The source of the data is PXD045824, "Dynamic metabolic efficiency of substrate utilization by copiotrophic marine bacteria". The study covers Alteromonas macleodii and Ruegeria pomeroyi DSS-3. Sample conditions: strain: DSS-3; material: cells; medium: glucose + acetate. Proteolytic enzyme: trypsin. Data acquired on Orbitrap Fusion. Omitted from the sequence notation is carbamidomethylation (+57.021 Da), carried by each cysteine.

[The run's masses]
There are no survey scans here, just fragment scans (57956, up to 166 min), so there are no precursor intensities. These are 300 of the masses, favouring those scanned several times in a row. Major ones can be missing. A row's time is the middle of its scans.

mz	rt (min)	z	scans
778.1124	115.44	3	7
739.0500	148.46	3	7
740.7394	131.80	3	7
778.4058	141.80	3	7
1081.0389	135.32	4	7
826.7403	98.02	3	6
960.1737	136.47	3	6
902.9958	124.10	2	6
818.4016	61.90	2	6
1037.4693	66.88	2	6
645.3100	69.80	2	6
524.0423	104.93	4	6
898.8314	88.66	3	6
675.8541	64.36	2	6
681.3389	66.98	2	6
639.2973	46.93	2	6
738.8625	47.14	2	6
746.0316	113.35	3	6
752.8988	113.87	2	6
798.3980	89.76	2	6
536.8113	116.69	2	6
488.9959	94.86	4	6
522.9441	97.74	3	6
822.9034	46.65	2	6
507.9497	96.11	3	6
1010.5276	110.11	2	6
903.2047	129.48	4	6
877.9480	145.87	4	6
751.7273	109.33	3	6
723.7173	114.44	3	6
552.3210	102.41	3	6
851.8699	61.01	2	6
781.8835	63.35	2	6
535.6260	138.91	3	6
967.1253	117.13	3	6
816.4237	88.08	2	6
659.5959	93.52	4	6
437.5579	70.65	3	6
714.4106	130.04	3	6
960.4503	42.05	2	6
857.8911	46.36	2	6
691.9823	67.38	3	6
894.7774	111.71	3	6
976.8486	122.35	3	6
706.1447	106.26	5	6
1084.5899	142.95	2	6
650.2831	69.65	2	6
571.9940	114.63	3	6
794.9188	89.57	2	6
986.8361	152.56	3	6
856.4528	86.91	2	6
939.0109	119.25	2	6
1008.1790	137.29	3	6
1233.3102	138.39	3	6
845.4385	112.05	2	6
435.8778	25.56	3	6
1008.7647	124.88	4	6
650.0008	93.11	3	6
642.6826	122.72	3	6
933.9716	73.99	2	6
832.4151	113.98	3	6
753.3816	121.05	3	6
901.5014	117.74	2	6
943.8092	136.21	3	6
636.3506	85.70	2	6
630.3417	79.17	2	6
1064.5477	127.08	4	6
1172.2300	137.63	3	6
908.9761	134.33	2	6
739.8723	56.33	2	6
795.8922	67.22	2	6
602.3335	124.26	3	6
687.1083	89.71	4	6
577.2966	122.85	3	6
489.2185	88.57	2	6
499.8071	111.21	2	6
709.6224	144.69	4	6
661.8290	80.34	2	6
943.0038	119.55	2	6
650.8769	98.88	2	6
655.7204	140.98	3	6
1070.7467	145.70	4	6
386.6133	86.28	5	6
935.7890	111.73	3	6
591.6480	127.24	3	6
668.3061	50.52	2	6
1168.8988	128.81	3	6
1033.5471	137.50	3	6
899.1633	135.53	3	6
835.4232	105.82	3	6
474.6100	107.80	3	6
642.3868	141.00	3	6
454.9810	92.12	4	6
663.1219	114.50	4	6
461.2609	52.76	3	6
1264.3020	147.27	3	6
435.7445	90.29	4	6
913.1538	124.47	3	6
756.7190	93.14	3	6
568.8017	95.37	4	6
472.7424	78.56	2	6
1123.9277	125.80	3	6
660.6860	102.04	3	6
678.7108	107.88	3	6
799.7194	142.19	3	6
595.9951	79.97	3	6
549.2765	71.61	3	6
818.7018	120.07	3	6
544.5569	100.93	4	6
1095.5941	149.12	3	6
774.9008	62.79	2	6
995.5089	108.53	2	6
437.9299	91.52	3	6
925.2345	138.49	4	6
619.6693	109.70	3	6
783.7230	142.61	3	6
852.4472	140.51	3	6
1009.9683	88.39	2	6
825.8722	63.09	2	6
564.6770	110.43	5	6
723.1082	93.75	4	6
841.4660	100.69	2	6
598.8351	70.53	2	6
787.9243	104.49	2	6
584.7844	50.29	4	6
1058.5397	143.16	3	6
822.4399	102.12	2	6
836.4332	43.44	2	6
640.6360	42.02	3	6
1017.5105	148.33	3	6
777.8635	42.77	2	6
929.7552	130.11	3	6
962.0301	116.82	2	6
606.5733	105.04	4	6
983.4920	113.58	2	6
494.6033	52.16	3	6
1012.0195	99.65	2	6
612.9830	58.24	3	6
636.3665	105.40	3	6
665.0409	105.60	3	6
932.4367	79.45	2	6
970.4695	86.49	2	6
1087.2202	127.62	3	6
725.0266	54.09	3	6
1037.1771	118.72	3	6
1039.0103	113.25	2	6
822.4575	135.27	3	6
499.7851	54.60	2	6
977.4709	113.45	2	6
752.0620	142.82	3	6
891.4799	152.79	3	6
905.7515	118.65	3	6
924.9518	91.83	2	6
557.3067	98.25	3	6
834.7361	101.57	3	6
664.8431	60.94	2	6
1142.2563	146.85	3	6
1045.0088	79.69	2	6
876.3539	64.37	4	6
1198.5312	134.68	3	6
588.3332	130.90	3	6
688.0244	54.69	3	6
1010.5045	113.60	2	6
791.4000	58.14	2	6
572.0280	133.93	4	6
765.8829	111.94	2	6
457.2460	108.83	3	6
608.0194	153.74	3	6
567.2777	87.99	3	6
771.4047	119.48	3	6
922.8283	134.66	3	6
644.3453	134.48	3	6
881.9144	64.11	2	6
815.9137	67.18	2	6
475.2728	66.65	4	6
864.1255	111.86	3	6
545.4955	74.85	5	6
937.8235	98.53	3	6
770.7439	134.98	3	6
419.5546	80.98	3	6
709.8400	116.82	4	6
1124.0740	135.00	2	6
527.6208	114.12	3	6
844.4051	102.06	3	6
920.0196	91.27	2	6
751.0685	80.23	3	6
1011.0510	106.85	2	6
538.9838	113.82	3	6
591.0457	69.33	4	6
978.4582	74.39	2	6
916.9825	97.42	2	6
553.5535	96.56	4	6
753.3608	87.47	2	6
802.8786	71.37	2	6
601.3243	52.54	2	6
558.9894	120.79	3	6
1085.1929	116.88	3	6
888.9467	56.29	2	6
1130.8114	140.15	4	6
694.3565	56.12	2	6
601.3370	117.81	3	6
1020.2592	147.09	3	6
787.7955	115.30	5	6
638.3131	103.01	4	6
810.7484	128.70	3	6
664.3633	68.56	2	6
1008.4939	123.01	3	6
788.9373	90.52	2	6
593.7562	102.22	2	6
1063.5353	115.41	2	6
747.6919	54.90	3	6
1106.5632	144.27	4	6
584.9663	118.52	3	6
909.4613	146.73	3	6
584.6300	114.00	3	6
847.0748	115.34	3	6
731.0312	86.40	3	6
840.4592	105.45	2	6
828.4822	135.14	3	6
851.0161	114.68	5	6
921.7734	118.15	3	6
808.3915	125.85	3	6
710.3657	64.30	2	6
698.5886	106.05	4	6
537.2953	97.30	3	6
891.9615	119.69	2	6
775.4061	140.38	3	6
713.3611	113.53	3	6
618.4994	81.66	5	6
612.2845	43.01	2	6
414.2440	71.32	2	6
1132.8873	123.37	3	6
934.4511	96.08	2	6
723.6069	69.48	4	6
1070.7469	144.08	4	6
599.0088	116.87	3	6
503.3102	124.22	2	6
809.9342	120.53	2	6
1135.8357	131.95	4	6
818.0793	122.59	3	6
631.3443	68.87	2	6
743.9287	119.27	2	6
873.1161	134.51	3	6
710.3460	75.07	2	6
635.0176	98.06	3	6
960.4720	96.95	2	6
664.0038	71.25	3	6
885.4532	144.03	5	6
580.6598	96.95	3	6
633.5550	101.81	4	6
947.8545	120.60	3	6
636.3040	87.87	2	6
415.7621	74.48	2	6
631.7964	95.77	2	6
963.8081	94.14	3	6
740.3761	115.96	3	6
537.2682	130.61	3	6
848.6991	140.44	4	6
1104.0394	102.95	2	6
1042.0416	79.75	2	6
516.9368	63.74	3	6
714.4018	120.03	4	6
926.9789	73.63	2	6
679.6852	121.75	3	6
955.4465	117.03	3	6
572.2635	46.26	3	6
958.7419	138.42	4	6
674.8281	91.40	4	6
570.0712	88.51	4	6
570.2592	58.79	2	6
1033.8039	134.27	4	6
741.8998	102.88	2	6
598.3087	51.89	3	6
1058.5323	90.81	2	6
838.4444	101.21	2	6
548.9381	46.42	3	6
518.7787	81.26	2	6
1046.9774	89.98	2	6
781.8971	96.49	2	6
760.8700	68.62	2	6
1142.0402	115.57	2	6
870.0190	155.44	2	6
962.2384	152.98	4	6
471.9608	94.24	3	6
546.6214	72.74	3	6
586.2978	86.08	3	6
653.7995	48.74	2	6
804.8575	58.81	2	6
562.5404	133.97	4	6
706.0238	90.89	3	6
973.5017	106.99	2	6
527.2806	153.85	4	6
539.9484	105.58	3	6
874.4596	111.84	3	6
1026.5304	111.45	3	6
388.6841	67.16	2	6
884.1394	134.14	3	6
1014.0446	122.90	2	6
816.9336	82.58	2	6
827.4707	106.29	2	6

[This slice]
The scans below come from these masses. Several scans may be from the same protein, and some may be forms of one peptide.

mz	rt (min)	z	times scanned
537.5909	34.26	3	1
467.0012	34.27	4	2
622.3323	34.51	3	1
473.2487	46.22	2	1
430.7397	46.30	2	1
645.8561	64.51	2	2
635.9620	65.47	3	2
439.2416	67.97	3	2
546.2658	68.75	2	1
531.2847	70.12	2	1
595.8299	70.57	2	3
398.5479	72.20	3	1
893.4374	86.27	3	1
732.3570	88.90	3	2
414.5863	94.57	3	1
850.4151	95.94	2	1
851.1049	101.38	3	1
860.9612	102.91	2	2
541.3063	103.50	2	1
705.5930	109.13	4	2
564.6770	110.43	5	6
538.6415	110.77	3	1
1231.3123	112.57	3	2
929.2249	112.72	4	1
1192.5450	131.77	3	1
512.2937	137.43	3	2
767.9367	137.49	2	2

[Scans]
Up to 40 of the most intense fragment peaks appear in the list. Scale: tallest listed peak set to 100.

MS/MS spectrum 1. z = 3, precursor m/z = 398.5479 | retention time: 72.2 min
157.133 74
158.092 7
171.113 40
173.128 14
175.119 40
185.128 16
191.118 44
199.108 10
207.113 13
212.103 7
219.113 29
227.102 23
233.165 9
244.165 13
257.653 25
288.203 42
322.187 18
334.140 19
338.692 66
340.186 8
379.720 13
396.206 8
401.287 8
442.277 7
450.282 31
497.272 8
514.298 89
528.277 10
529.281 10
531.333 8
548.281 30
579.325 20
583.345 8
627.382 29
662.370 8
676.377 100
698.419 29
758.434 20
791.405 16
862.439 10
Matched peaks: 157.133 -> a2; 185.128 -> b2; 334.140 -> int(FAD); 338.692 -> y5(2+); 396.206 -> y6(2+); 450.282 -> y3; 579.325 -> y4; 676.377 -> y5; 791.405 -> y6; 862.439 -> y7
Likeliest peptide: ALFADPEFRK (very strong)
Source protein: Uncharacterized protein (SPO1977, Q5LRZ3)

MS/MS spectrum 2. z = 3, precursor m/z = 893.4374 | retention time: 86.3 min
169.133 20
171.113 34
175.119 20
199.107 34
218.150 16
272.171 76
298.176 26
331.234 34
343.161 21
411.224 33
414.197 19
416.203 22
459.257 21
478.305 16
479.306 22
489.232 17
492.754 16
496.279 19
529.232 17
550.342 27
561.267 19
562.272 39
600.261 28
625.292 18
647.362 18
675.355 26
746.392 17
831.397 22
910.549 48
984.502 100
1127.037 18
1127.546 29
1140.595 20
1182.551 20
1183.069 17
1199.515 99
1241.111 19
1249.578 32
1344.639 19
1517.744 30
Matched peaks: 171.113 -> a2; 199.107 -> b2; 298.176 -> b3; 343.161 -> int(VNE); 414.197 -> int(AVNE); 489.232 -> int(PLYD); 492.754 -> y8(2+); 496.279 -> y4; 984.502 -> y8; 1127.037 -> y21(2+); 1127.546 -> y21(2+) isotope; 1140.595 -> y10; 1182.551 -> y22-17(2+)
Likeliest peptide: TPVQGDDGRQAVNEAGVPLYDTTFK (strong)
Source protein: Uncharacterized protein (SPO1977, Q5LRZ3)

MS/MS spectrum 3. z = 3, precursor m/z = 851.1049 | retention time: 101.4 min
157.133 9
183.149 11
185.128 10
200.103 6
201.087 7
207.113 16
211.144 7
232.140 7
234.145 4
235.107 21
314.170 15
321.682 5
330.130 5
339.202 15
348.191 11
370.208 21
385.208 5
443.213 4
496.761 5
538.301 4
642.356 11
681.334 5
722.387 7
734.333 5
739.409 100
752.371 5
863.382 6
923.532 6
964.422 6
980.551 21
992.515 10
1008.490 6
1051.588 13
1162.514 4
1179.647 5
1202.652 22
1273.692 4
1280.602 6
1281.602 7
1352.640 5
Matched peaks: 157.133 -> a2; 183.149 -> int(PI-28); 185.128 -> b2; 200.103 -> int(QA); 201.087 -> int(EA); 211.144 -> int(PI); 232.140 -> y2; 314.170 -> b3; 321.682 -> y6(2+); 330.130 -> int(EEA); 339.202 -> int(PIQ); 370.208 -> y7(2+); 443.213 -> b4; 538.301 -> int(PIQAGA); 642.356 -> y6; 722.387 -> y7-17; 734.333 -> b7; 739.409 -> y7; 863.382 -> b8; 923.532 -> y9; 964.422 -> b9; 980.551 -> y10; 1051.588 -> y11; 1179.647 -> y12
Likeliest peptide: AIEEAGYETPTPIQAGAIPPALEGR (very strong)
Source protein: DEAD-box ATP-dependent RNA helicase RhpA (rhlE, Q5LTH1)
Likely co-fragmented peptide: SFLAGNTGAQAGGWFSK (2+), giving 234.145 -> y2; 235.107 -> b2; 348.191 -> b3; 681.334 -> y6; 752.371 -> y7; 1008.490 -> y10; 1280.602 -> y13

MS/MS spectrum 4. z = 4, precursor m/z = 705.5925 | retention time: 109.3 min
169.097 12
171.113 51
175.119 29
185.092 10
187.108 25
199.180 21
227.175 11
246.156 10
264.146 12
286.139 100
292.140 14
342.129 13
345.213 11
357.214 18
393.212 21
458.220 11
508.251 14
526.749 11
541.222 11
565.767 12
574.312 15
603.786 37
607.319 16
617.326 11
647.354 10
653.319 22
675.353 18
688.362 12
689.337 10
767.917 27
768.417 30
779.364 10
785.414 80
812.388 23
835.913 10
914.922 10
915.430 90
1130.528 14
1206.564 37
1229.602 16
Matched peaks: 169.097 -> int(SV-18); 171.113 -> b2; 175.119 -> y1; 185.092 -> int(PS); 187.108 -> int(SV); 286.139 -> b3; 292.140 -> int(PGH); 342.129 -> int(PED); 458.220 -> y7(2+); 508.251 -> int(PSVSH); 526.749 -> y8(2+); 574.312 -> y4; 603.786 -> y10(2+); 607.319 -> int(PSVSHV); 653.319 -> y11(2+); 689.337 -> y5; 812.388 -> y21(3+); 914.922 -> y15(2+); 915.430 -> y7; 1206.564 -> y10
Likeliest peptide: GLDVPSVSHVFNFDVPGHPEDYVHR (strong)
Source protein: DEAD-box ATP-dependent RNA helicase RhpA (rhlE, Q5LTH1)

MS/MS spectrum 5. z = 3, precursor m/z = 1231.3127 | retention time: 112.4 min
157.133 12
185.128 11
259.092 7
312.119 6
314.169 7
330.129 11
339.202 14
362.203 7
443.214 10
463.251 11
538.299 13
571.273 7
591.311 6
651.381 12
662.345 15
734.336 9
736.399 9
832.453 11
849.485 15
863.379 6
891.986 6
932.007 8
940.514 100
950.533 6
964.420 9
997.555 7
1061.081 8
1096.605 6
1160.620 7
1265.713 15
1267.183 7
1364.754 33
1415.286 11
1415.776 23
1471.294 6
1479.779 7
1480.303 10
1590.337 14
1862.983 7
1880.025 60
Relative to scan 3, the neutral mass is about 1140.62 Da heavier. Shared peaks include scan 3's b2, b3, b4, b7, b8 and b9. Shifted by that mass, divided by the ion's charge: that scan's y6(2+) to 891.986 (y18(2+) here), y7 to 1880.025 (y19 here), y7(2+) to 940.514 (y19(2+) here).
Matched peaks: 157.133 -> a2; 185.128 -> b2; 259.092 -> int(EE); 312.119 -> int(EEA-18); 314.169 -> b3; 330.129 -> int(EEA); 339.202 -> int(PIQ); 362.203 -> y4; 443.214 -> b4; 463.251 -> y5; 538.299 -> int(PIQAGA); 571.273 -> b6; 591.311 -> y6; 662.345 -> y7; 734.336 -> b7; 832.453 -> y9; 863.379 -> b8; 891.986 -> y18(2+); 932.007 -> y19-17(2+); 940.514 -> y19(2+); 964.420 -> b9; 1061.081 -> y22(2+); 1096.605 -> y23(2+); 1160.620 -> y24(2+); 1265.713 -> y26(2+); 1364.754 -> y28(2+); 1415.286 -> y29(2+); 1415.776 -> y29(2+) isotope; 1471.294 -> y30-17(2+); 1479.779 -> y30(2+); 1862.983 -> y19-17; 1880.025 -> y19
Likeliest peptide: AIEEAGYETPTPIQAGAIPPALEGRDVLGIAQTGTGK (very strong)
Source protein: DEAD-box ATP-dependent RNA helicase RhpA (rhlE, Q5LTH1)

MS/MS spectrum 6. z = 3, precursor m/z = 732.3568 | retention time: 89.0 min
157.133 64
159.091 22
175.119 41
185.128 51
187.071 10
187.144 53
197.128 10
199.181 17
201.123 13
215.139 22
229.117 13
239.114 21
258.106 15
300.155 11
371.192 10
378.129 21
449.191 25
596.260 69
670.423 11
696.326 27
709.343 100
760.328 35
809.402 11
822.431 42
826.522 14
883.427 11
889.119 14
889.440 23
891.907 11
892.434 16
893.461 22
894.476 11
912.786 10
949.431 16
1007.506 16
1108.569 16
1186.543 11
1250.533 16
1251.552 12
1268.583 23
Matched peaks: 157.133 -> a2; 175.119 -> y1; 185.128 -> b2; 187.071 -> int(DA); 201.123 -> int(ID-28); 229.117 -> int(ID); 258.106 -> int(AEG); 300.155 -> int(IDA); 449.191 -> y3; 596.260 -> y4; 709.343 -> y5; 822.431 -> y6; 891.907 -> y15(2+); 893.461 -> y7; 949.431 -> y16(2+); 1007.506 -> y8; 1251.552 -> y10-17; 1268.583 -> y10
Likeliest peptide: ALIDAEGEKCTNAIIFCNR (very strong)
Source protein: DEAD-box ATP-dependent RNA helicase RhpA (rhlE, Q5LTH1)

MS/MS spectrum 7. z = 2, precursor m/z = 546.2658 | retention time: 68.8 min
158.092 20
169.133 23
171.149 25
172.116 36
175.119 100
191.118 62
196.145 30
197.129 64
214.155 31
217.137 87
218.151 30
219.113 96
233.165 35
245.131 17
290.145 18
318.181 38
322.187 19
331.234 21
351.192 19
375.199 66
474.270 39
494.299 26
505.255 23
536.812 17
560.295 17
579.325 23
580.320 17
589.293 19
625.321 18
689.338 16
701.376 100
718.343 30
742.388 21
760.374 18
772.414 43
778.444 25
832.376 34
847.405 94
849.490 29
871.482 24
Matched peaks: 158.092 -> y1-17; 175.119 -> y1; 217.137 -> a2; 245.131 -> b2; 560.295 -> y4; 689.338 -> y5; 760.374 -> y6; 847.405 -> y7
Likeliest peptide: MLSAEQAWR (strong)
Source protein: Rrf2 family protein (SPO1393, Q5LTM1)

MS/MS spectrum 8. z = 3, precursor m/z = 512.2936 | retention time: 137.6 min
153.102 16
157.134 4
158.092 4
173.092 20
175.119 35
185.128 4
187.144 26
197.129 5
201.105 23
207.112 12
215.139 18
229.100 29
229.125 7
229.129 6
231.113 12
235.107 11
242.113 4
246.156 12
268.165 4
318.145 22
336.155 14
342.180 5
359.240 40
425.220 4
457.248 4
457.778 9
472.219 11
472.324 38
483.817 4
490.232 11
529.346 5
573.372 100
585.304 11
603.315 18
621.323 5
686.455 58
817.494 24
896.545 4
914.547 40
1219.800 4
Matched peaks: 157.134 -> int(LA-28); 158.092 -> y1-17; 173.092 -> b2; 175.119 -> y1; 185.128 -> int(LA); 187.144 -> int(TL-28); 197.129 -> int(TL-18); 201.105 -> int(PM-28); 207.112 -> int(SF-28); 215.139 -> int(TL); 229.100 -> int(PM); 229.129 -> y2-17; 235.107 -> int(SF); 242.113 -> b3-18; 246.156 -> y2; 318.145 -> int(SFT-18); 336.155 -> int(SFT); 359.240 -> y3; 457.778 -> y8(2+); 472.324 -> y4; 490.232 -> b5-18; 573.372 -> y5; 603.315 -> b6-18; 621.323 -> b6; 686.455 -> y6; 817.494 -> y7; 896.545 -> y8-18; 914.547 -> y8
Likeliest peptide: TASFTLPMITLLAR (very strong)
Source protein: DEAD-box ATP-dependent RNA helicase RhpA (rhlE, Q5LTH1)

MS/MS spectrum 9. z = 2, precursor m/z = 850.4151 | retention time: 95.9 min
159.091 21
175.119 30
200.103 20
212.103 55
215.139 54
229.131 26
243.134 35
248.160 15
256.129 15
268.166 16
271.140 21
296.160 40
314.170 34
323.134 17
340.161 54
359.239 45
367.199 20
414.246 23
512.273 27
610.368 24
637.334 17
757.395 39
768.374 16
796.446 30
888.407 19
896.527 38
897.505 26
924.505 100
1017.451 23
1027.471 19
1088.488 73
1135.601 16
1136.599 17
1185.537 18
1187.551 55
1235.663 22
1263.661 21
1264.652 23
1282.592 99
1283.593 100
Matched peaks: 215.139 -> a2; 243.134 -> b2; 248.160 -> y2; 271.140 -> int(AAQ); 296.160 -> b3-18; 314.170 -> b3; 367.199 -> b4-18; 512.273 -> y4; 888.407 -> y7; 1017.451 -> y8; 1088.488 -> y9; 1187.551 -> y10
Likeliest peptide: ELAAQVAENFDTYTK (very strong)
Source protein: DEAD-box ATP-dependent RNA helicase RhpA (rhlE, Q5LTH1)
Likely co-fragmented peptide: GVTRPVWQPNQPGTMQMYDLAR (3+), giving 175.119 -> y1; 359.239 -> y3; 414.246 -> b4; 610.368 -> b6; 768.374 -> y6; 796.446 -> b7; 924.505 -> b8; 1027.471 -> y8; 1135.601 -> b10; 1185.537 -> y10; 1263.661 -> b11; 1282.592 -> y11

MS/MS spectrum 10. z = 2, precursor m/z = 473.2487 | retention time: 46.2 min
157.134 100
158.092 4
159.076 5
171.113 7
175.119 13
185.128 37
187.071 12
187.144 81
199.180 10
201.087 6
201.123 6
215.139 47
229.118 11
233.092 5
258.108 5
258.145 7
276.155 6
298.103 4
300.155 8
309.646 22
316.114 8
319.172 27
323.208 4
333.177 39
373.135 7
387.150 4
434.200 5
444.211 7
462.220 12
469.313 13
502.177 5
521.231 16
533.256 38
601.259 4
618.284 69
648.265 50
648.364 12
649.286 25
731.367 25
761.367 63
Matched peaks: 157.134 -> a2; 185.128 -> b2; 258.108 -> int(AEG); 258.145 -> y2-18; 276.155 -> y2; 298.103 -> int(DAE-18); 300.155 -> int(IDA); 316.114 -> int(DAE); 333.177 -> y3; 373.135 -> int(DAEG); 387.150 -> int(AEGE); 444.211 -> y4-18; 462.220 -> y4; 533.256 -> y5; 761.367 -> y7
Likeliest peptide: ALIDAEGEK (very strong)
Source protein: DEAD-box ATP-dependent RNA helicase RhpA (rhlE, Q5LTH1)

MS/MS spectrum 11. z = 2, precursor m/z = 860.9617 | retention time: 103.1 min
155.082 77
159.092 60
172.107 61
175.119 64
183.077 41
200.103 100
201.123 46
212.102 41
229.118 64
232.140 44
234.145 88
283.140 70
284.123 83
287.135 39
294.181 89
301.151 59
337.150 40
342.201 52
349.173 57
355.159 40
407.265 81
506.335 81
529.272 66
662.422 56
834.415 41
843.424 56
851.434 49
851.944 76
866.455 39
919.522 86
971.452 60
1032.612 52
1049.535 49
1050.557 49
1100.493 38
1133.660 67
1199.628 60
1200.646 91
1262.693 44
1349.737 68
Matched peaks: 172.107 -> a2; 183.077 -> b2-17; 200.103 -> b2; 283.140 -> b3-18; 284.123 -> b3-17; 294.181 -> y2; 301.151 -> b3; 355.159 -> b4-17; 407.265 -> y3; 506.335 -> y4; 662.422 -> y6; 851.944 -> p-18(2+); 919.522 -> y8; 1032.612 -> y9; 1133.660 -> y10; 1262.693 -> y11; 1349.737 -> y12
Likeliest peptide: QATASETIEQGVVLFK (very strong)
Source protein: DEAD-box ATP-dependent RNA helicase RhpA (rhlE, Q5LTH1)

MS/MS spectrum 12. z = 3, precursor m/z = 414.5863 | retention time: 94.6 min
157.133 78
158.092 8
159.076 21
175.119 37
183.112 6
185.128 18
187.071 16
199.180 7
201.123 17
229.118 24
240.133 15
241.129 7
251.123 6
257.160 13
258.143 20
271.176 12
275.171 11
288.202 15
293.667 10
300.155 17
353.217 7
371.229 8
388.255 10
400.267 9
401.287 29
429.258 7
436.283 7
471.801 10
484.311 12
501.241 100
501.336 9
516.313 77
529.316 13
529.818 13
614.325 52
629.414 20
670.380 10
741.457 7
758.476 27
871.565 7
Matched peaks: 157.133 -> a2; 185.128 -> b2; 257.160 -> y2-18; 258.143 -> y2-17; 275.171 -> y2; 300.155 -> b3; 371.229 -> y3-17; 388.255 -> y3; 436.283 -> y7(2+); 471.801 -> y8(2+); 484.311 -> y4-17; 501.336 -> y4; 529.316 -> y9(2+); 529.818 -> y9(2+) isotope; 741.457 -> y6-17; 758.476 -> y6; 871.565 -> y7
Likeliest peptide: ALDAIEKLIQK (very strong)
Source protein: DEAD-box ATP-dependent RNA helicase RhpA (rhlE, Q5LTH1)
Likely co-fragmented peptide: TRQDLIDLLR (3+), giving 175.119 -> y1; 288.202 -> y2; 401.287 -> y3; 501.241 -> b4; 516.313 -> y4; 614.325 -> b5

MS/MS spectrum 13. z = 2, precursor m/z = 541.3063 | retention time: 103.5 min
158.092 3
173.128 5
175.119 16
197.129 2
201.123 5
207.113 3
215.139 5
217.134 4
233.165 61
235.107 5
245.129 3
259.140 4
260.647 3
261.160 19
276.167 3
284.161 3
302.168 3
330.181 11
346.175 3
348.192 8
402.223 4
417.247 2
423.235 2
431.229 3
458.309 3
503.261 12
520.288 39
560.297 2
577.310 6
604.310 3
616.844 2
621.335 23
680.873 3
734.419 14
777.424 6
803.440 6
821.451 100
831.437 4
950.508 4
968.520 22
Matched peaks: 158.092 -> y1-17; 173.128 -> int(SL-28); 175.119 -> y1; 197.129 -> int(LT-18); 201.123 -> int(SL); 207.113 -> int(FS-28); 215.139 -> int(LT); 217.134 -> int(PF-28); 233.165 -> a2; 235.107 -> int(FS); 245.129 -> int(PF); 259.140 -> y2-17; 260.647 -> y4(2+); 261.160 -> b2; 276.167 -> y2; 302.168 -> y5-18(2+); 330.181 -> b3-18; 346.175 -> int(TPF); 348.192 -> b3; 402.223 -> y7-18(2+); 423.235 -> y3; 503.261 -> y4-17; 520.288 -> y4; 604.310 -> y5-17; 621.335 -> y5; 734.419 -> y6; 803.440 -> y7-18; 821.451 -> y7; 950.508 -> y8-18; 968.520 -> y8
Likeliest peptide: IFSLTPFTR (very strong)
Source protein: DEAD-box ATP-dependent RNA helicase RhpA (rhlE, Q5LTH1)

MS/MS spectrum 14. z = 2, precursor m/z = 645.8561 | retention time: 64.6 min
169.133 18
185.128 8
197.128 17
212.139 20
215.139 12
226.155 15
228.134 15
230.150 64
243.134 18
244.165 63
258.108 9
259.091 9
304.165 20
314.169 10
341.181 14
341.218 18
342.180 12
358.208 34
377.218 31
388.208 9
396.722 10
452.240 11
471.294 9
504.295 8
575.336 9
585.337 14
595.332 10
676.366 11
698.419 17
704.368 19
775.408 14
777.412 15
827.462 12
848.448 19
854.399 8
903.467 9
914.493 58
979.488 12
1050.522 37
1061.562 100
Matched peaks: 212.139 -> b2-18; 226.155 -> y2-18; 228.134 -> int(LN); 230.150 -> b2; 244.165 -> y2; 341.181 -> y3-17; 341.218 -> int(LNL); 342.180 -> int(NLN); 358.208 -> y3; 377.218 -> b3; 471.294 -> y4; 585.337 -> y5; 595.332 -> y10(2+); 698.419 -> y6; 827.462 -> y7; 914.493 -> y8; 1061.562 -> y9
Likeliest peptide: TKFSELNLNPK (very strong)
Source protein: DEAD-box ATP-dependent RNA helicase RhpA (rhlE, Q5LTH1)
Likely co-fragmented peptide: IEAMATSEALTR (2+), giving 243.134 -> b2; 314.169 -> b3; 676.366 -> y6; 777.412 -> y7; 848.448 -> y8; 979.488 -> y9; 1050.522 -> y10

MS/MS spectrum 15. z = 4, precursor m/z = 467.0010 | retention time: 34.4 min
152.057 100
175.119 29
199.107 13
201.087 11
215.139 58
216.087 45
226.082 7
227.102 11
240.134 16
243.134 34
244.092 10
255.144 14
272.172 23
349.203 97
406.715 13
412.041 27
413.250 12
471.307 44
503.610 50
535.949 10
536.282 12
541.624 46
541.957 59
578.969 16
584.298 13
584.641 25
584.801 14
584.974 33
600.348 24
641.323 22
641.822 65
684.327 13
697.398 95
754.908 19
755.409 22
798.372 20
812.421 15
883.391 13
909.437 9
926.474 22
Matched peaks: 175.119 -> y1; 199.107 -> int(PE-28); 201.087 -> int(EA); 215.139 -> a2; 226.082 -> int(EN-18); 227.102 -> int(PE); 243.134 -> b2; 244.092 -> int(EN); 255.144 -> y2-17; 272.172 -> y2; 349.203 -> y6(2+); 413.250 -> y7(2+); 471.307 -> y4; 503.610 -> y13(3+); 541.624 -> y14(3+); 541.957 -> y14(3+) isotope; 584.298 -> y10-17(2+); 584.641 -> y15(3+); 584.801 -> b10(2+); 584.974 -> y15(3+) isotope; 600.348 -> y5; 684.327 -> int(PARTEE); 697.398 -> y6; 754.908 -> y13(2+); 755.409 -> y13(2+) isotope
Likeliest peptide: LENPARTEEKPEAKPR (very strong)
Source protein: DEAD-box ATP-dependent RNA helicase RhpA (rhlE, Q5LTH1)

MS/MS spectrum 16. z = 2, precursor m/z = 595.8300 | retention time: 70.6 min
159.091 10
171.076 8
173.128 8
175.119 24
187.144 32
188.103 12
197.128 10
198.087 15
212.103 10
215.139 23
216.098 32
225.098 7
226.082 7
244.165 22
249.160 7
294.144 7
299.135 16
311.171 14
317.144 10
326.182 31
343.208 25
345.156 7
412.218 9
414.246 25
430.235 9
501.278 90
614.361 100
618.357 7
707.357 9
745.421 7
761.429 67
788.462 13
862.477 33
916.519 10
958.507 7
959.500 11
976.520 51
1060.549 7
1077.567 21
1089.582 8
Matched peaks: 175.119 -> y1; 187.144 -> a2; 188.103 -> int(TN-28); 197.128 -> b2-18; 198.087 -> int(TN-18); 215.139 -> b2; 216.098 -> int(TN); 299.135 -> int(TNT-18); 311.171 -> b3-18; 317.144 -> int(TNT); 326.182 -> y3-17; 343.208 -> y3; 412.218 -> b4-18; 414.246 -> y4; 501.278 -> y5; 614.361 -> y6; 761.429 -> y7; 862.477 -> y8; 958.507 -> y9-18; 959.500 -> y9-17; 976.520 -> y9; 1060.549 -> y10-17; 1077.567 -> y10
Likeliest peptide: ITNTFLSAPAR (very strong)
Source protein: DEAD-box ATP-dependent RNA helicase RhpA (rhlE, Q5LTH1)

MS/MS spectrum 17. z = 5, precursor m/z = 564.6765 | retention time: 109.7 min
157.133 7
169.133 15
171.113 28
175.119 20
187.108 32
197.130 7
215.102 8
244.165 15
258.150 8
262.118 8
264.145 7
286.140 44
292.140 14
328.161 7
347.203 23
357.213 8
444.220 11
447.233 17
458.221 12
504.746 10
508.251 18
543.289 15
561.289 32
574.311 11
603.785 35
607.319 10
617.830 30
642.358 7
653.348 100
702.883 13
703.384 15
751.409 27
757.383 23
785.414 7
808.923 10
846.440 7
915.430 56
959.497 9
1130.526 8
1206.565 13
Same neutral mass as scan 4, at another charge and at about the same time. Recurring here: that scan's b2, b3, y1, y4, y7, y7(2+), y10 and y10(2+).
Matched peaks: 171.113 -> b2; 175.119 -> y1; 286.140 -> b3; 292.140 -> int(PGH); 458.221 -> y7(2+); 508.251 -> int(VFNF); 574.311 -> y4; 603.785 -> y10(2+); 607.319 -> int(PSVSHV); 915.430 -> y7; 1206.565 -> y10
Likeliest peptide: GLDVPSVSHVFNFDVPGHPEDYVHR (strong)
Source protein: DEAD-box ATP-dependent RNA helicase RhpA (rhlE, Q5LTH1)

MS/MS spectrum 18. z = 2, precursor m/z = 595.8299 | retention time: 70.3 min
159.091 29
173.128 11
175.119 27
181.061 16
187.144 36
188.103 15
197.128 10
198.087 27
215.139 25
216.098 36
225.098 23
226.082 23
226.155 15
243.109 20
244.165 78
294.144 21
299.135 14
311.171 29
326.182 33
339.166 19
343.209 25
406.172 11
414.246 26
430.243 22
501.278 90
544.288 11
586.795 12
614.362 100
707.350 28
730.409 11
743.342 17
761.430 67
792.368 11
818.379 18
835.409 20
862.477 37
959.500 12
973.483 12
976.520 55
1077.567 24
The same precursor as scan 16 and at about the same time. Recurring here: that scan's y3, y4, y5, y6, y7, y8, y9 and y10.
Matched peaks: 175.119 -> y1; 187.144 -> a2; 188.103 -> int(TN-28); 197.128 -> b2-18; 198.087 -> int(TN-18); 215.139 -> b2; 216.098 -> int(TN); 311.171 -> b3-18; 326.182 -> y3-17; 343.209 -> y3; 414.246 -> y4; 501.278 -> y5; 614.362 -> y6; 761.430 -> y7; 862.477 -> y8; 959.500 -> y9-17; 976.520 -> y9; 1077.567 -> y10
Likeliest peptide: ITNTFLSAPAR (very strong)
Source protein: DEAD-box ATP-dependent RNA helicase RhpA (rhlE, Q5LTH1)
Likely co-fragmented peptide: QNIQYNWPK (2+), giving 243.109 -> b2; 244.165 -> y2; 430.243 -> y3; 544.288 -> y4; 707.350 -> y5; 835.409 -> y6

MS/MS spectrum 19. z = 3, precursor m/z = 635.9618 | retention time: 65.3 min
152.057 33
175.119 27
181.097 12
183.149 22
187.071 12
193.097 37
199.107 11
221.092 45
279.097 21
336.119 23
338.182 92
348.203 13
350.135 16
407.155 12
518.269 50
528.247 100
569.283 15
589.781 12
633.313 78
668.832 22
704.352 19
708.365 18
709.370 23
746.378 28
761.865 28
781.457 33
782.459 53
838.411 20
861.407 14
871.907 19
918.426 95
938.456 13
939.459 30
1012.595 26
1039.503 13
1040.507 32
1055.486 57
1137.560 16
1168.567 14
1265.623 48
Matched peaks: 175.119 -> y1; 187.071 -> int(DA); 193.097 -> a2; 221.092 -> b2; 279.097 -> int(YD); 336.119 -> int(GYD); 348.203 -> int(PIH); 350.135 -> int(YDA); 407.155 -> int(GYDA); 518.269 -> y4; 528.247 -> y9(2+); 633.313 -> y11(2+); 668.832 -> y12(2+); 704.352 -> y13(2+); 746.378 -> y6; 761.865 -> y14(2+); 861.407 -> y7; 871.907 -> y16(2+); 918.426 -> y8; 1055.486 -> y9; 1168.567 -> y10; 1265.623 -> y11
Likeliest peptide: YGYDAAPIHGDLDQSQR (very strong)
Source protein: DEAD-box ATP-dependent RNA helicase RhpA (rhlE, Q5LTH1)

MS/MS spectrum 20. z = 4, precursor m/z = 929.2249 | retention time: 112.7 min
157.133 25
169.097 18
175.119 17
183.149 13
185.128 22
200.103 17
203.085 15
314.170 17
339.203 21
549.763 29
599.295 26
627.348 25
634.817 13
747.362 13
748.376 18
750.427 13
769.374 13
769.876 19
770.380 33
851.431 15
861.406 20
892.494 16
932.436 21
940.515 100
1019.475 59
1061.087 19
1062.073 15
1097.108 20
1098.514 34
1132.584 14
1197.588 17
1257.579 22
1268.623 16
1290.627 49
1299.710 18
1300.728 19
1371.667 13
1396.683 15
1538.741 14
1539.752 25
Matched peaks: 157.133 -> a2; 185.128 -> b2; 200.103 -> int(AGA); 314.170 -> b3; 339.203 -> int(PIQ); 627.348 -> y19(3+); 940.515 -> y19(2+); 1061.087 -> y22(2+)
Likeliest peptide: AIEEAGYETPTPIQAGAIPPALEGRDVLGIAQTGTGK + a sodium ion in place of a proton (+21.982 Da) (site open) (weak)
Source protein: DEAD-box ATP-dependent RNA helicase RhpA (rhlE, Q5LTH1), if the peptide is right

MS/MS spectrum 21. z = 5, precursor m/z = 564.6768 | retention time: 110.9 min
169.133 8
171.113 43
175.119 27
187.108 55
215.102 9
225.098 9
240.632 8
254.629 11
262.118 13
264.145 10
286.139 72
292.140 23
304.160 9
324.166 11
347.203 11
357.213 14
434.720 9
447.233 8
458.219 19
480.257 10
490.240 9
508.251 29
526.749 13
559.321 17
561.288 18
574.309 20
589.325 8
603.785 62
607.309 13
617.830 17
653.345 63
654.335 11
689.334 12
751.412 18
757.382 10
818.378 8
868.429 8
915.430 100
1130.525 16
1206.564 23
Same precursor as scan 17. The peaks in common include that scan's b2, b3, y1, y4, y7, y7(2+), y10 and y10(2+).
Matched peaks: 171.113 -> b2; 175.119 -> y1; 187.108 -> int(SV); 215.102 -> int(DV); 225.098 -> int(SH); 262.118 -> int(FN); 286.139 -> b3; 292.140 -> int(PGH); 324.166 -> int(VSH); 458.219 -> y7(2+); 508.251 -> int(VFNF); 526.749 -> y8(2+); 574.309 -> y4; 603.785 -> y10(2+); 689.334 -> y5; 818.378 -> y6; 915.430 -> y7; 1206.564 -> y10
Likeliest peptide: GLDVPSVSHVFNFDVPGHPEDYVHR (strong)
Source protein: DEAD-box ATP-dependent RNA helicase RhpA (rhlE, Q5LTH1)

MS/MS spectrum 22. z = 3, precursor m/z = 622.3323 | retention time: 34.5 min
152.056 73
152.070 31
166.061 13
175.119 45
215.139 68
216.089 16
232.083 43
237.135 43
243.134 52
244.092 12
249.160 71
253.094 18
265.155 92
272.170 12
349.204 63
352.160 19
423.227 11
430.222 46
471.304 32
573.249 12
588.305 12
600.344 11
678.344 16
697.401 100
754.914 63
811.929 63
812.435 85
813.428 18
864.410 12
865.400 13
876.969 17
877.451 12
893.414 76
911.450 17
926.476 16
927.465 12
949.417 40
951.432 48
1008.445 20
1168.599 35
The same neutral mass as scan 15, in a different charge state and at about the same time. Recurring here: scan 15's b2, y1, y2, y4, y5, y6, y6(2+) and y13(2+).
Matched peaks: 175.119 -> y1; 215.139 -> a2; 243.134 -> b2; 272.170 -> y2; 349.204 -> y6(2+); 471.304 -> y4; 600.344 -> y5; 697.401 -> y6; 754.914 -> y13(2+); 811.929 -> y14(2+); 812.435 -> y14(2+) isotope; 911.450 -> b8; 1168.599 -> b10
Likeliest peptide: LENPARTEEKPEAKPR (very strong)
Source protein: DEAD-box ATP-dependent RNA helicase RhpA (rhlE, Q5LTH1)

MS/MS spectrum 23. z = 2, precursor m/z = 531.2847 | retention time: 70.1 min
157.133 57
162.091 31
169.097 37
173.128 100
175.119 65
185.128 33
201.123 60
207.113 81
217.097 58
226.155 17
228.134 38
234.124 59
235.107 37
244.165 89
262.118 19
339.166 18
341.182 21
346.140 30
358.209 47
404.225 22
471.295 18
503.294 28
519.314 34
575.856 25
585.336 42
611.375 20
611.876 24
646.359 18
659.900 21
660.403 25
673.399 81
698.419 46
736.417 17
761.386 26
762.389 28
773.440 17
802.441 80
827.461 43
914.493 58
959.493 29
Compared with scan 14, this peptide measures about 229.14 Da lighter. Shared peaks include that scan's y2, y3, y4, y5, y6, y7 and y8.
Matched peaks: 207.113 -> a2; 217.097 -> b2-18; 226.155 -> y2-18; 235.107 -> b2; 244.165 -> y2; 341.182 -> y3-17; 346.140 -> b3-18; 358.209 -> y3; 471.295 -> y4; 585.336 -> y5; 698.419 -> y6; 827.461 -> y7; 914.493 -> y8
Likeliest peptide: FSELNLNPK (very strong)
Source protein: DEAD-box ATP-dependent RNA helicase RhpA (rhlE, Q5LTH1)
Likely co-fragmented peptide: NFEGLVTQR (2+), giving 175.119 -> y1; 262.118 -> b2; 404.225 -> y3; 503.294 -> y4; 673.399 -> y6; 761.386 -> b7; 802.441 -> y7

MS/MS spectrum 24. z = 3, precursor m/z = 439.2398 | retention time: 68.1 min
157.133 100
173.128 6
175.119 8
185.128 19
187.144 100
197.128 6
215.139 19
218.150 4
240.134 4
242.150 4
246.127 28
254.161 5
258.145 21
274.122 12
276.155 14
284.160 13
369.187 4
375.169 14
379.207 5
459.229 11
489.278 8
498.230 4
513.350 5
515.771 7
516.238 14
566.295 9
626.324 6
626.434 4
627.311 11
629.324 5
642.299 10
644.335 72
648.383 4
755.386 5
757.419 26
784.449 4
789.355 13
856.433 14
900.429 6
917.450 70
Matched peaks: 157.133 -> a2; 185.128 -> b2; 187.144 -> int(IT-28); 197.128 -> int(IT-18); 215.139 -> int(IT); 246.127 -> int(LC-28); 254.161 -> int(PR); 258.145 -> y2-18; 274.122 -> int(LC); 276.155 -> y2; 369.187 -> int(PRD); 375.169 -> int(TLC); 459.229 -> y7(2+); 498.230 -> int(PRDE); 515.771 -> y8(2+); 566.295 -> y9(2+); 626.324 -> y5-18; 627.311 -> y5-17; 644.335 -> y5; 757.419 -> y6; 900.429 -> y7-17; 917.450 -> y7
Likeliest peptide: AITLCIPRDEK (very strong)
Source protein: DEAD-box ATP-dependent RNA helicase RhpA (rhlE, Q5LTH1)

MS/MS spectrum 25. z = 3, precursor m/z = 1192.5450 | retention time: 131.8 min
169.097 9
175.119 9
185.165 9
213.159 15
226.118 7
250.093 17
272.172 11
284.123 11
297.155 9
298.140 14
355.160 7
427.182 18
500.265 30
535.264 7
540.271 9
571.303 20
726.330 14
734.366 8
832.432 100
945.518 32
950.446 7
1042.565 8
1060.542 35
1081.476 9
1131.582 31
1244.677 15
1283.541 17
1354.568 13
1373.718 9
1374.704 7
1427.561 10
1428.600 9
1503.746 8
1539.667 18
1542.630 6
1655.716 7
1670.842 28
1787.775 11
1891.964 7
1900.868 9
Matched peaks: none
Likeliest peptide: unassigned

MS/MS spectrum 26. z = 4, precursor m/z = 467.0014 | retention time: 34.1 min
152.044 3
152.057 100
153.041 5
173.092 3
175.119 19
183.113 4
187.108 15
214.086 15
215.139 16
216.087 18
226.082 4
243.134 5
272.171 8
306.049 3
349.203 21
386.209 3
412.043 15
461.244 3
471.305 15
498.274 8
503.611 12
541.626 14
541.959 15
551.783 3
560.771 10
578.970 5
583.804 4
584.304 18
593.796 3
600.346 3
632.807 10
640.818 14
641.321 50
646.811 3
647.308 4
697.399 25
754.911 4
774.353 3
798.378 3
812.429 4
Same neutral mass as scan 22, at another charge and at about the same time. The peaks in common include that scan's b2, y1, y2, y4, y5, y6, y6(2+) and y13(2+).
Matched peaks: 175.119 -> y1; 215.139 -> a2; 243.134 -> b2; 272.171 -> y2; 349.203 -> y6(2+); 471.305 -> y4; 503.611 -> y13(3+); 541.626 -> y14(3+); 541.959 -> y14(3+) isotope; 584.304 -> y10-17(2+); 600.346 -> y5; 697.399 -> y6; 754.911 -> y13(2+)
Likeliest peptide: LENPARTEEKPEAKPR (strong)
Source protein: DEAD-box ATP-dependent RNA helicase RhpA (rhlE, Q5LTH1)

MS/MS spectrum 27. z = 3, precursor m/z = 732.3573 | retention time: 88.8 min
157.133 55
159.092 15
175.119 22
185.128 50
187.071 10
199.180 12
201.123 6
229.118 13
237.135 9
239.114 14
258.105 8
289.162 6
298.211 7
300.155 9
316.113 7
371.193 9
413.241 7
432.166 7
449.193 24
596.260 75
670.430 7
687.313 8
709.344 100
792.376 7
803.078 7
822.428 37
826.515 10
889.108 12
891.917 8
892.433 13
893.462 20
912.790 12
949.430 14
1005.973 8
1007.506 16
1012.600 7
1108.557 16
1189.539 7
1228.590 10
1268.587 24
Same precursor as scan 6 and at about the same time. Shared peaks include scan 6's y4, y5, y6, y7, y8, y10, y15(2+) and y16(2+).
Matched peaks: 157.133 -> a2; 175.119 -> y1; 185.128 -> b2; 187.071 -> int(DA); 201.123 -> int(ID-28); 229.118 -> int(ID); 289.162 -> y2; 298.211 -> b3; 300.155 -> int(IDA); 316.113 -> int(DAE); 413.241 -> b4; 432.166 -> y3-17; 449.193 -> y3; 596.260 -> y4; 709.344 -> y5; 822.428 -> y6; 891.917 -> y15(2+); 893.462 -> y7; 949.430 -> y16(2+); 1005.973 -> y17(2+); 1007.506 -> y8; 1108.557 -> y9; 1268.587 -> y10
Likeliest peptide: ALIDAEGEKCTNAIIFCNR (very strong)
Source protein: DEAD-box ATP-dependent RNA helicase RhpA (rhlE, Q5LTH1)

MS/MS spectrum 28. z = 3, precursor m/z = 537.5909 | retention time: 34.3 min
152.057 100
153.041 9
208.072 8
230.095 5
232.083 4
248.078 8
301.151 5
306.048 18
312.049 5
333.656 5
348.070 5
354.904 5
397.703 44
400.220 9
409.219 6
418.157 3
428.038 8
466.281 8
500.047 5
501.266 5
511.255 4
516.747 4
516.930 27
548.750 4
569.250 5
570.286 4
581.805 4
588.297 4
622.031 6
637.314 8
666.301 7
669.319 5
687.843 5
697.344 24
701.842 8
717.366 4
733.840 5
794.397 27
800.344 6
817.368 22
Matched peaks: 301.151 -> b3; 397.703 -> y6(2+); 400.220 -> b4; 418.157 -> int(TSND); 466.281 -> y3; 501.266 -> b5; 570.286 -> b6-18; 588.297 -> b6; 697.344 -> y5; 794.397 -> y6; 800.344 -> b8-17; 817.368 -> b8
Likeliest peptide: KGDVTSNDPCAYRK (very strong)
Source protein: Rrf2 family protein (SPO1393, Q5LTM1)

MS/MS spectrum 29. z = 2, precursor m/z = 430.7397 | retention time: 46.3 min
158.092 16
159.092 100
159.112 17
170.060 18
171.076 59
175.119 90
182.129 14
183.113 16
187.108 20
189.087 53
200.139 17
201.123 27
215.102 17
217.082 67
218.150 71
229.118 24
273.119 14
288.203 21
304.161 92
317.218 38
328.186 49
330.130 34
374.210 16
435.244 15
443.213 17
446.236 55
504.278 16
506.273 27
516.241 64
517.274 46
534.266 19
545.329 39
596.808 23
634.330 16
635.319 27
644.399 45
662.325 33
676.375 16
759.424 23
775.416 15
Matched peaks: 189.087 -> a2; 200.139 -> y2-18; 201.123 -> y2-17; 217.082 -> b2; 218.150 -> y2; 317.218 -> y3; 328.186 -> int(VDI); 330.130 -> int(DVD); 443.213 -> int(DVDI); 545.329 -> y5; 644.399 -> y6; 759.424 -> y7
Likeliest peptide: TDVDIVAK (very strong)
Source protein: DEAD-box ATP-dependent RNA helicase RhpA (rhlE, Q5LTH1)

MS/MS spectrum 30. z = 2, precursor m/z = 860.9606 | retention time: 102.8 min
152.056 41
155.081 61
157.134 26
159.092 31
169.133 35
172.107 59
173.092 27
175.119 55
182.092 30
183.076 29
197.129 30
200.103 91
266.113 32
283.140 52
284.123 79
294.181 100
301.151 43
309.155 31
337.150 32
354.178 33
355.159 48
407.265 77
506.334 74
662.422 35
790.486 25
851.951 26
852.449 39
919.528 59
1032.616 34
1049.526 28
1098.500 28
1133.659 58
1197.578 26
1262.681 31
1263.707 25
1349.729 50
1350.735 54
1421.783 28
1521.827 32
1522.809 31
Same precursor as scan 11 and at about the same time. The peaks in common include scan 11's y2, y3, y4, y6, y8, y9, y10 and y12.
Matched peaks: 155.081 -> int(AT-18); 172.107 -> a2; 173.092 -> int(AT); 182.092 -> b2-18; 183.076 -> b2-17; 200.103 -> b2; 283.140 -> b3-18; 284.123 -> b3-17; 294.181 -> y2; 301.151 -> b3; 354.178 -> b4-18; 355.159 -> b4-17; 407.265 -> y3; 506.334 -> y4; 662.422 -> y6; 790.486 -> y7; 851.951 -> p-18(2+); 852.449 -> p-17(2+); 919.528 -> y8; 1032.616 -> y9; 1098.500 -> b11-18; 1133.659 -> y10; 1197.578 -> b12-18; 1349.729 -> y12; 1350.735 -> y12 isotope; 1521.827 -> y14
Likeliest peptide: QATASETIEQGVVLFK (very strong)
Source protein: DEAD-box ATP-dependent RNA helicase RhpA (rhlE, Q5LTH1)

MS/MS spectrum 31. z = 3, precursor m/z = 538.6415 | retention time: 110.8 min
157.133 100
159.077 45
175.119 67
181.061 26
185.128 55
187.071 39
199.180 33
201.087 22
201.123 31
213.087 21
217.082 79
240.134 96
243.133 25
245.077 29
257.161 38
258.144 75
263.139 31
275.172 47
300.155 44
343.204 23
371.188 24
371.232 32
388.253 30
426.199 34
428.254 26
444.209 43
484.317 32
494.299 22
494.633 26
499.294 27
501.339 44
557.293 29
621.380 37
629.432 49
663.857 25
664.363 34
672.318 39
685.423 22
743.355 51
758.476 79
Relative to scan 12, this peptide measures about 372.17 Da heavier. Shared peaks include that scan's y2, y3, y4 and y6. Moved by the same mass: that scan's b2 to 557.293 (b5 here), b3 to 672.318 (b6 here).
Matched peaks: 157.133 -> int(AL-28); 159.077 -> int(DA-28); 185.128 -> int(AL); 187.071 -> int(DA); 217.082 -> a2; 243.133 -> int(IE); 245.077 -> b2; 257.161 -> y2-18; 258.144 -> y2-17; 275.172 -> y2; 300.155 -> int(ALD); 371.232 -> y3-17; 388.253 -> y3; 426.199 -> b4-18; 444.209 -> b4; 484.317 -> y4-17; 501.339 -> y4; 557.293 -> b5; 621.380 -> y11(2+); 629.432 -> y5; 672.318 -> b6; 685.423 -> y12(2+); 743.355 -> b7; 758.476 -> y6
Likeliest peptide: DEKALDAIEKLIQK (very strong)
Source protein: DEAD-box ATP-dependent RNA helicase RhpA (rhlE, Q5LTH1)

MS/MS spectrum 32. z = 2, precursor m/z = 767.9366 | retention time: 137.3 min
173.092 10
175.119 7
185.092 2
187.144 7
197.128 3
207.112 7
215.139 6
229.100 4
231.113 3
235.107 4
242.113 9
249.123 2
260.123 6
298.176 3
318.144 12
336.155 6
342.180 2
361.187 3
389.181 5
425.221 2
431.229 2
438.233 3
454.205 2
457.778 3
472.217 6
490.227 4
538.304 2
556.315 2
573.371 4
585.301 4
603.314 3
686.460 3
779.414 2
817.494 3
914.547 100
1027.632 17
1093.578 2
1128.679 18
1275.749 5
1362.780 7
Same neutral mass as scan 8, in a different charge state and at about the same time. Recurring here: scan 8's b2, y1, y5, y6, y7, y8 and y8(2+).
Matched peaks: 173.092 -> b2; 175.119 -> y1; 187.144 -> int(TL-28); 197.128 -> int(TL-18); 207.112 -> int(SF-28); 215.139 -> int(TL); 229.100 -> int(PM); 231.113 -> int(FT-18); 235.107 -> int(SF); 242.113 -> b3-18; 249.123 -> int(FT); 260.123 -> b3; 318.144 -> int(SFT-18); 336.155 -> int(SFT); 389.181 -> b4-18; 457.778 -> y8(2+); 490.227 -> b5-18; 556.315 -> int(PMITL); 573.371 -> y5; 603.314 -> b6-18; 686.460 -> y6; 817.494 -> y7; 914.547 -> y8; 1027.632 -> y9; 1128.679 -> y10; 1275.749 -> y11; 1362.780 -> y12
Likeliest peptide: TASFTLPMITLLAR (very strong)
Source protein: DEAD-box ATP-dependent RNA helicase RhpA (rhlE, Q5LTH1)

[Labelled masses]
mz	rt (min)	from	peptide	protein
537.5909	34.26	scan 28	KGDVTSNDPCAYRK	Rrf2 family protein (Q5LTM1)
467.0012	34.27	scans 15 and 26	LENPARTEEKPEAKPR	rhlE
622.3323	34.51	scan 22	LENPARTEEKPEAKPR	rhlE
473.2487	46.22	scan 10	ALIDAEGEK	rhlE
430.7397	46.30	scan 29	TDVDIVAK	rhlE
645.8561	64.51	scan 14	TKFSELNLNPK	rhlE
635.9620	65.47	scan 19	YGYDAAPIHGDLDQSQR	rhlE
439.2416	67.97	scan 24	AITLCIPRDEK	rhlE
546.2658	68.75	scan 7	MLSAEQAWR	Rrf2 family protein (Q5LTM1)
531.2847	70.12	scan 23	FSELNLNPK	rhlE
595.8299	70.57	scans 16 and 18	ITNTFLSAPAR	rhlE
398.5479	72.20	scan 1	ALFADPEFRK	Uncharacterized protein (Q5LRZ3)
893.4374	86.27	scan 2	TPVQGDDGRQAVNEAGVPLYDTTFK	Uncharacterized protein (Q5LRZ3)
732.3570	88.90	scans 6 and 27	ALIDAEGEKCTNAIIFCNR	rhlE
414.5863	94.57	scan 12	ALDAIEKLIQK	rhlE
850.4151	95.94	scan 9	ELAAQVAENFDTYTK	rhlE
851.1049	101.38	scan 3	AIEEAGYETPTPIQAGAIPPALEGR	rhlE
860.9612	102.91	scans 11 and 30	QATASETIEQGVVLFK	rhlE
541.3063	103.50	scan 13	IFSLTPFTR	rhlE
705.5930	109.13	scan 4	GLDVPSVSHVFNFDVPGHPEDYVHR	rhlE
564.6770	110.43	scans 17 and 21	GLDVPSVSHVFNFDVPGHPEDYVHR	rhlE
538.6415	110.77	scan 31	DEKALDAIEKLIQK	rhlE
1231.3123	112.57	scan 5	AIEEAGYETPTPIQAGAIPPALEGRDVLGIAQTGTGK	rhlE
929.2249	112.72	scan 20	AIEEAGYETPTPIQAGAIPPALEGRDVLGIAQTGTGK, carrying a sodium ion in place of a proton (+21.982 Da) at an undetermined site (only a guess)	rhlE, if the peptide is right
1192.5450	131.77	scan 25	unassigned	-
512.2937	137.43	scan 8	TASFTLPMITLLAR	rhlE
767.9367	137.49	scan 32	TASFTLPMITLLAR	rhlE

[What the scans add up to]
- Scans 1 and 2: 2 peptides of Uncharacterized protein (SPO1977, Q5LRZ3). These scans cover residues 147-156 and 211-235 of its 351 residues.
- Scans 3, 4, 5, 6, 8, 9, 10, 11, 12, 13, 14, 15, 16, 17, 18, 19, 21, 22, 23, 24, 26, 27, 29, 30, 31 and 32: 18 peptides of DEAD-box ATP-dependent RNA helicase RhpA (rhlE, Q5LTH1). These scans cover residues 2-12, 16-66, 84-98, 171-179, 195-205, 211-226, 243-261, 263-270, 275-291, 315-339, 352-373 and 378-393 of its 471 residues. Scan 20 may belong here too.
- Scans 7 and 28: 2 peptides of Rrf2 family protein (SPO1393, Q5LTM1). These scans cover residues 99-112 and 120-128 of its 164 residues.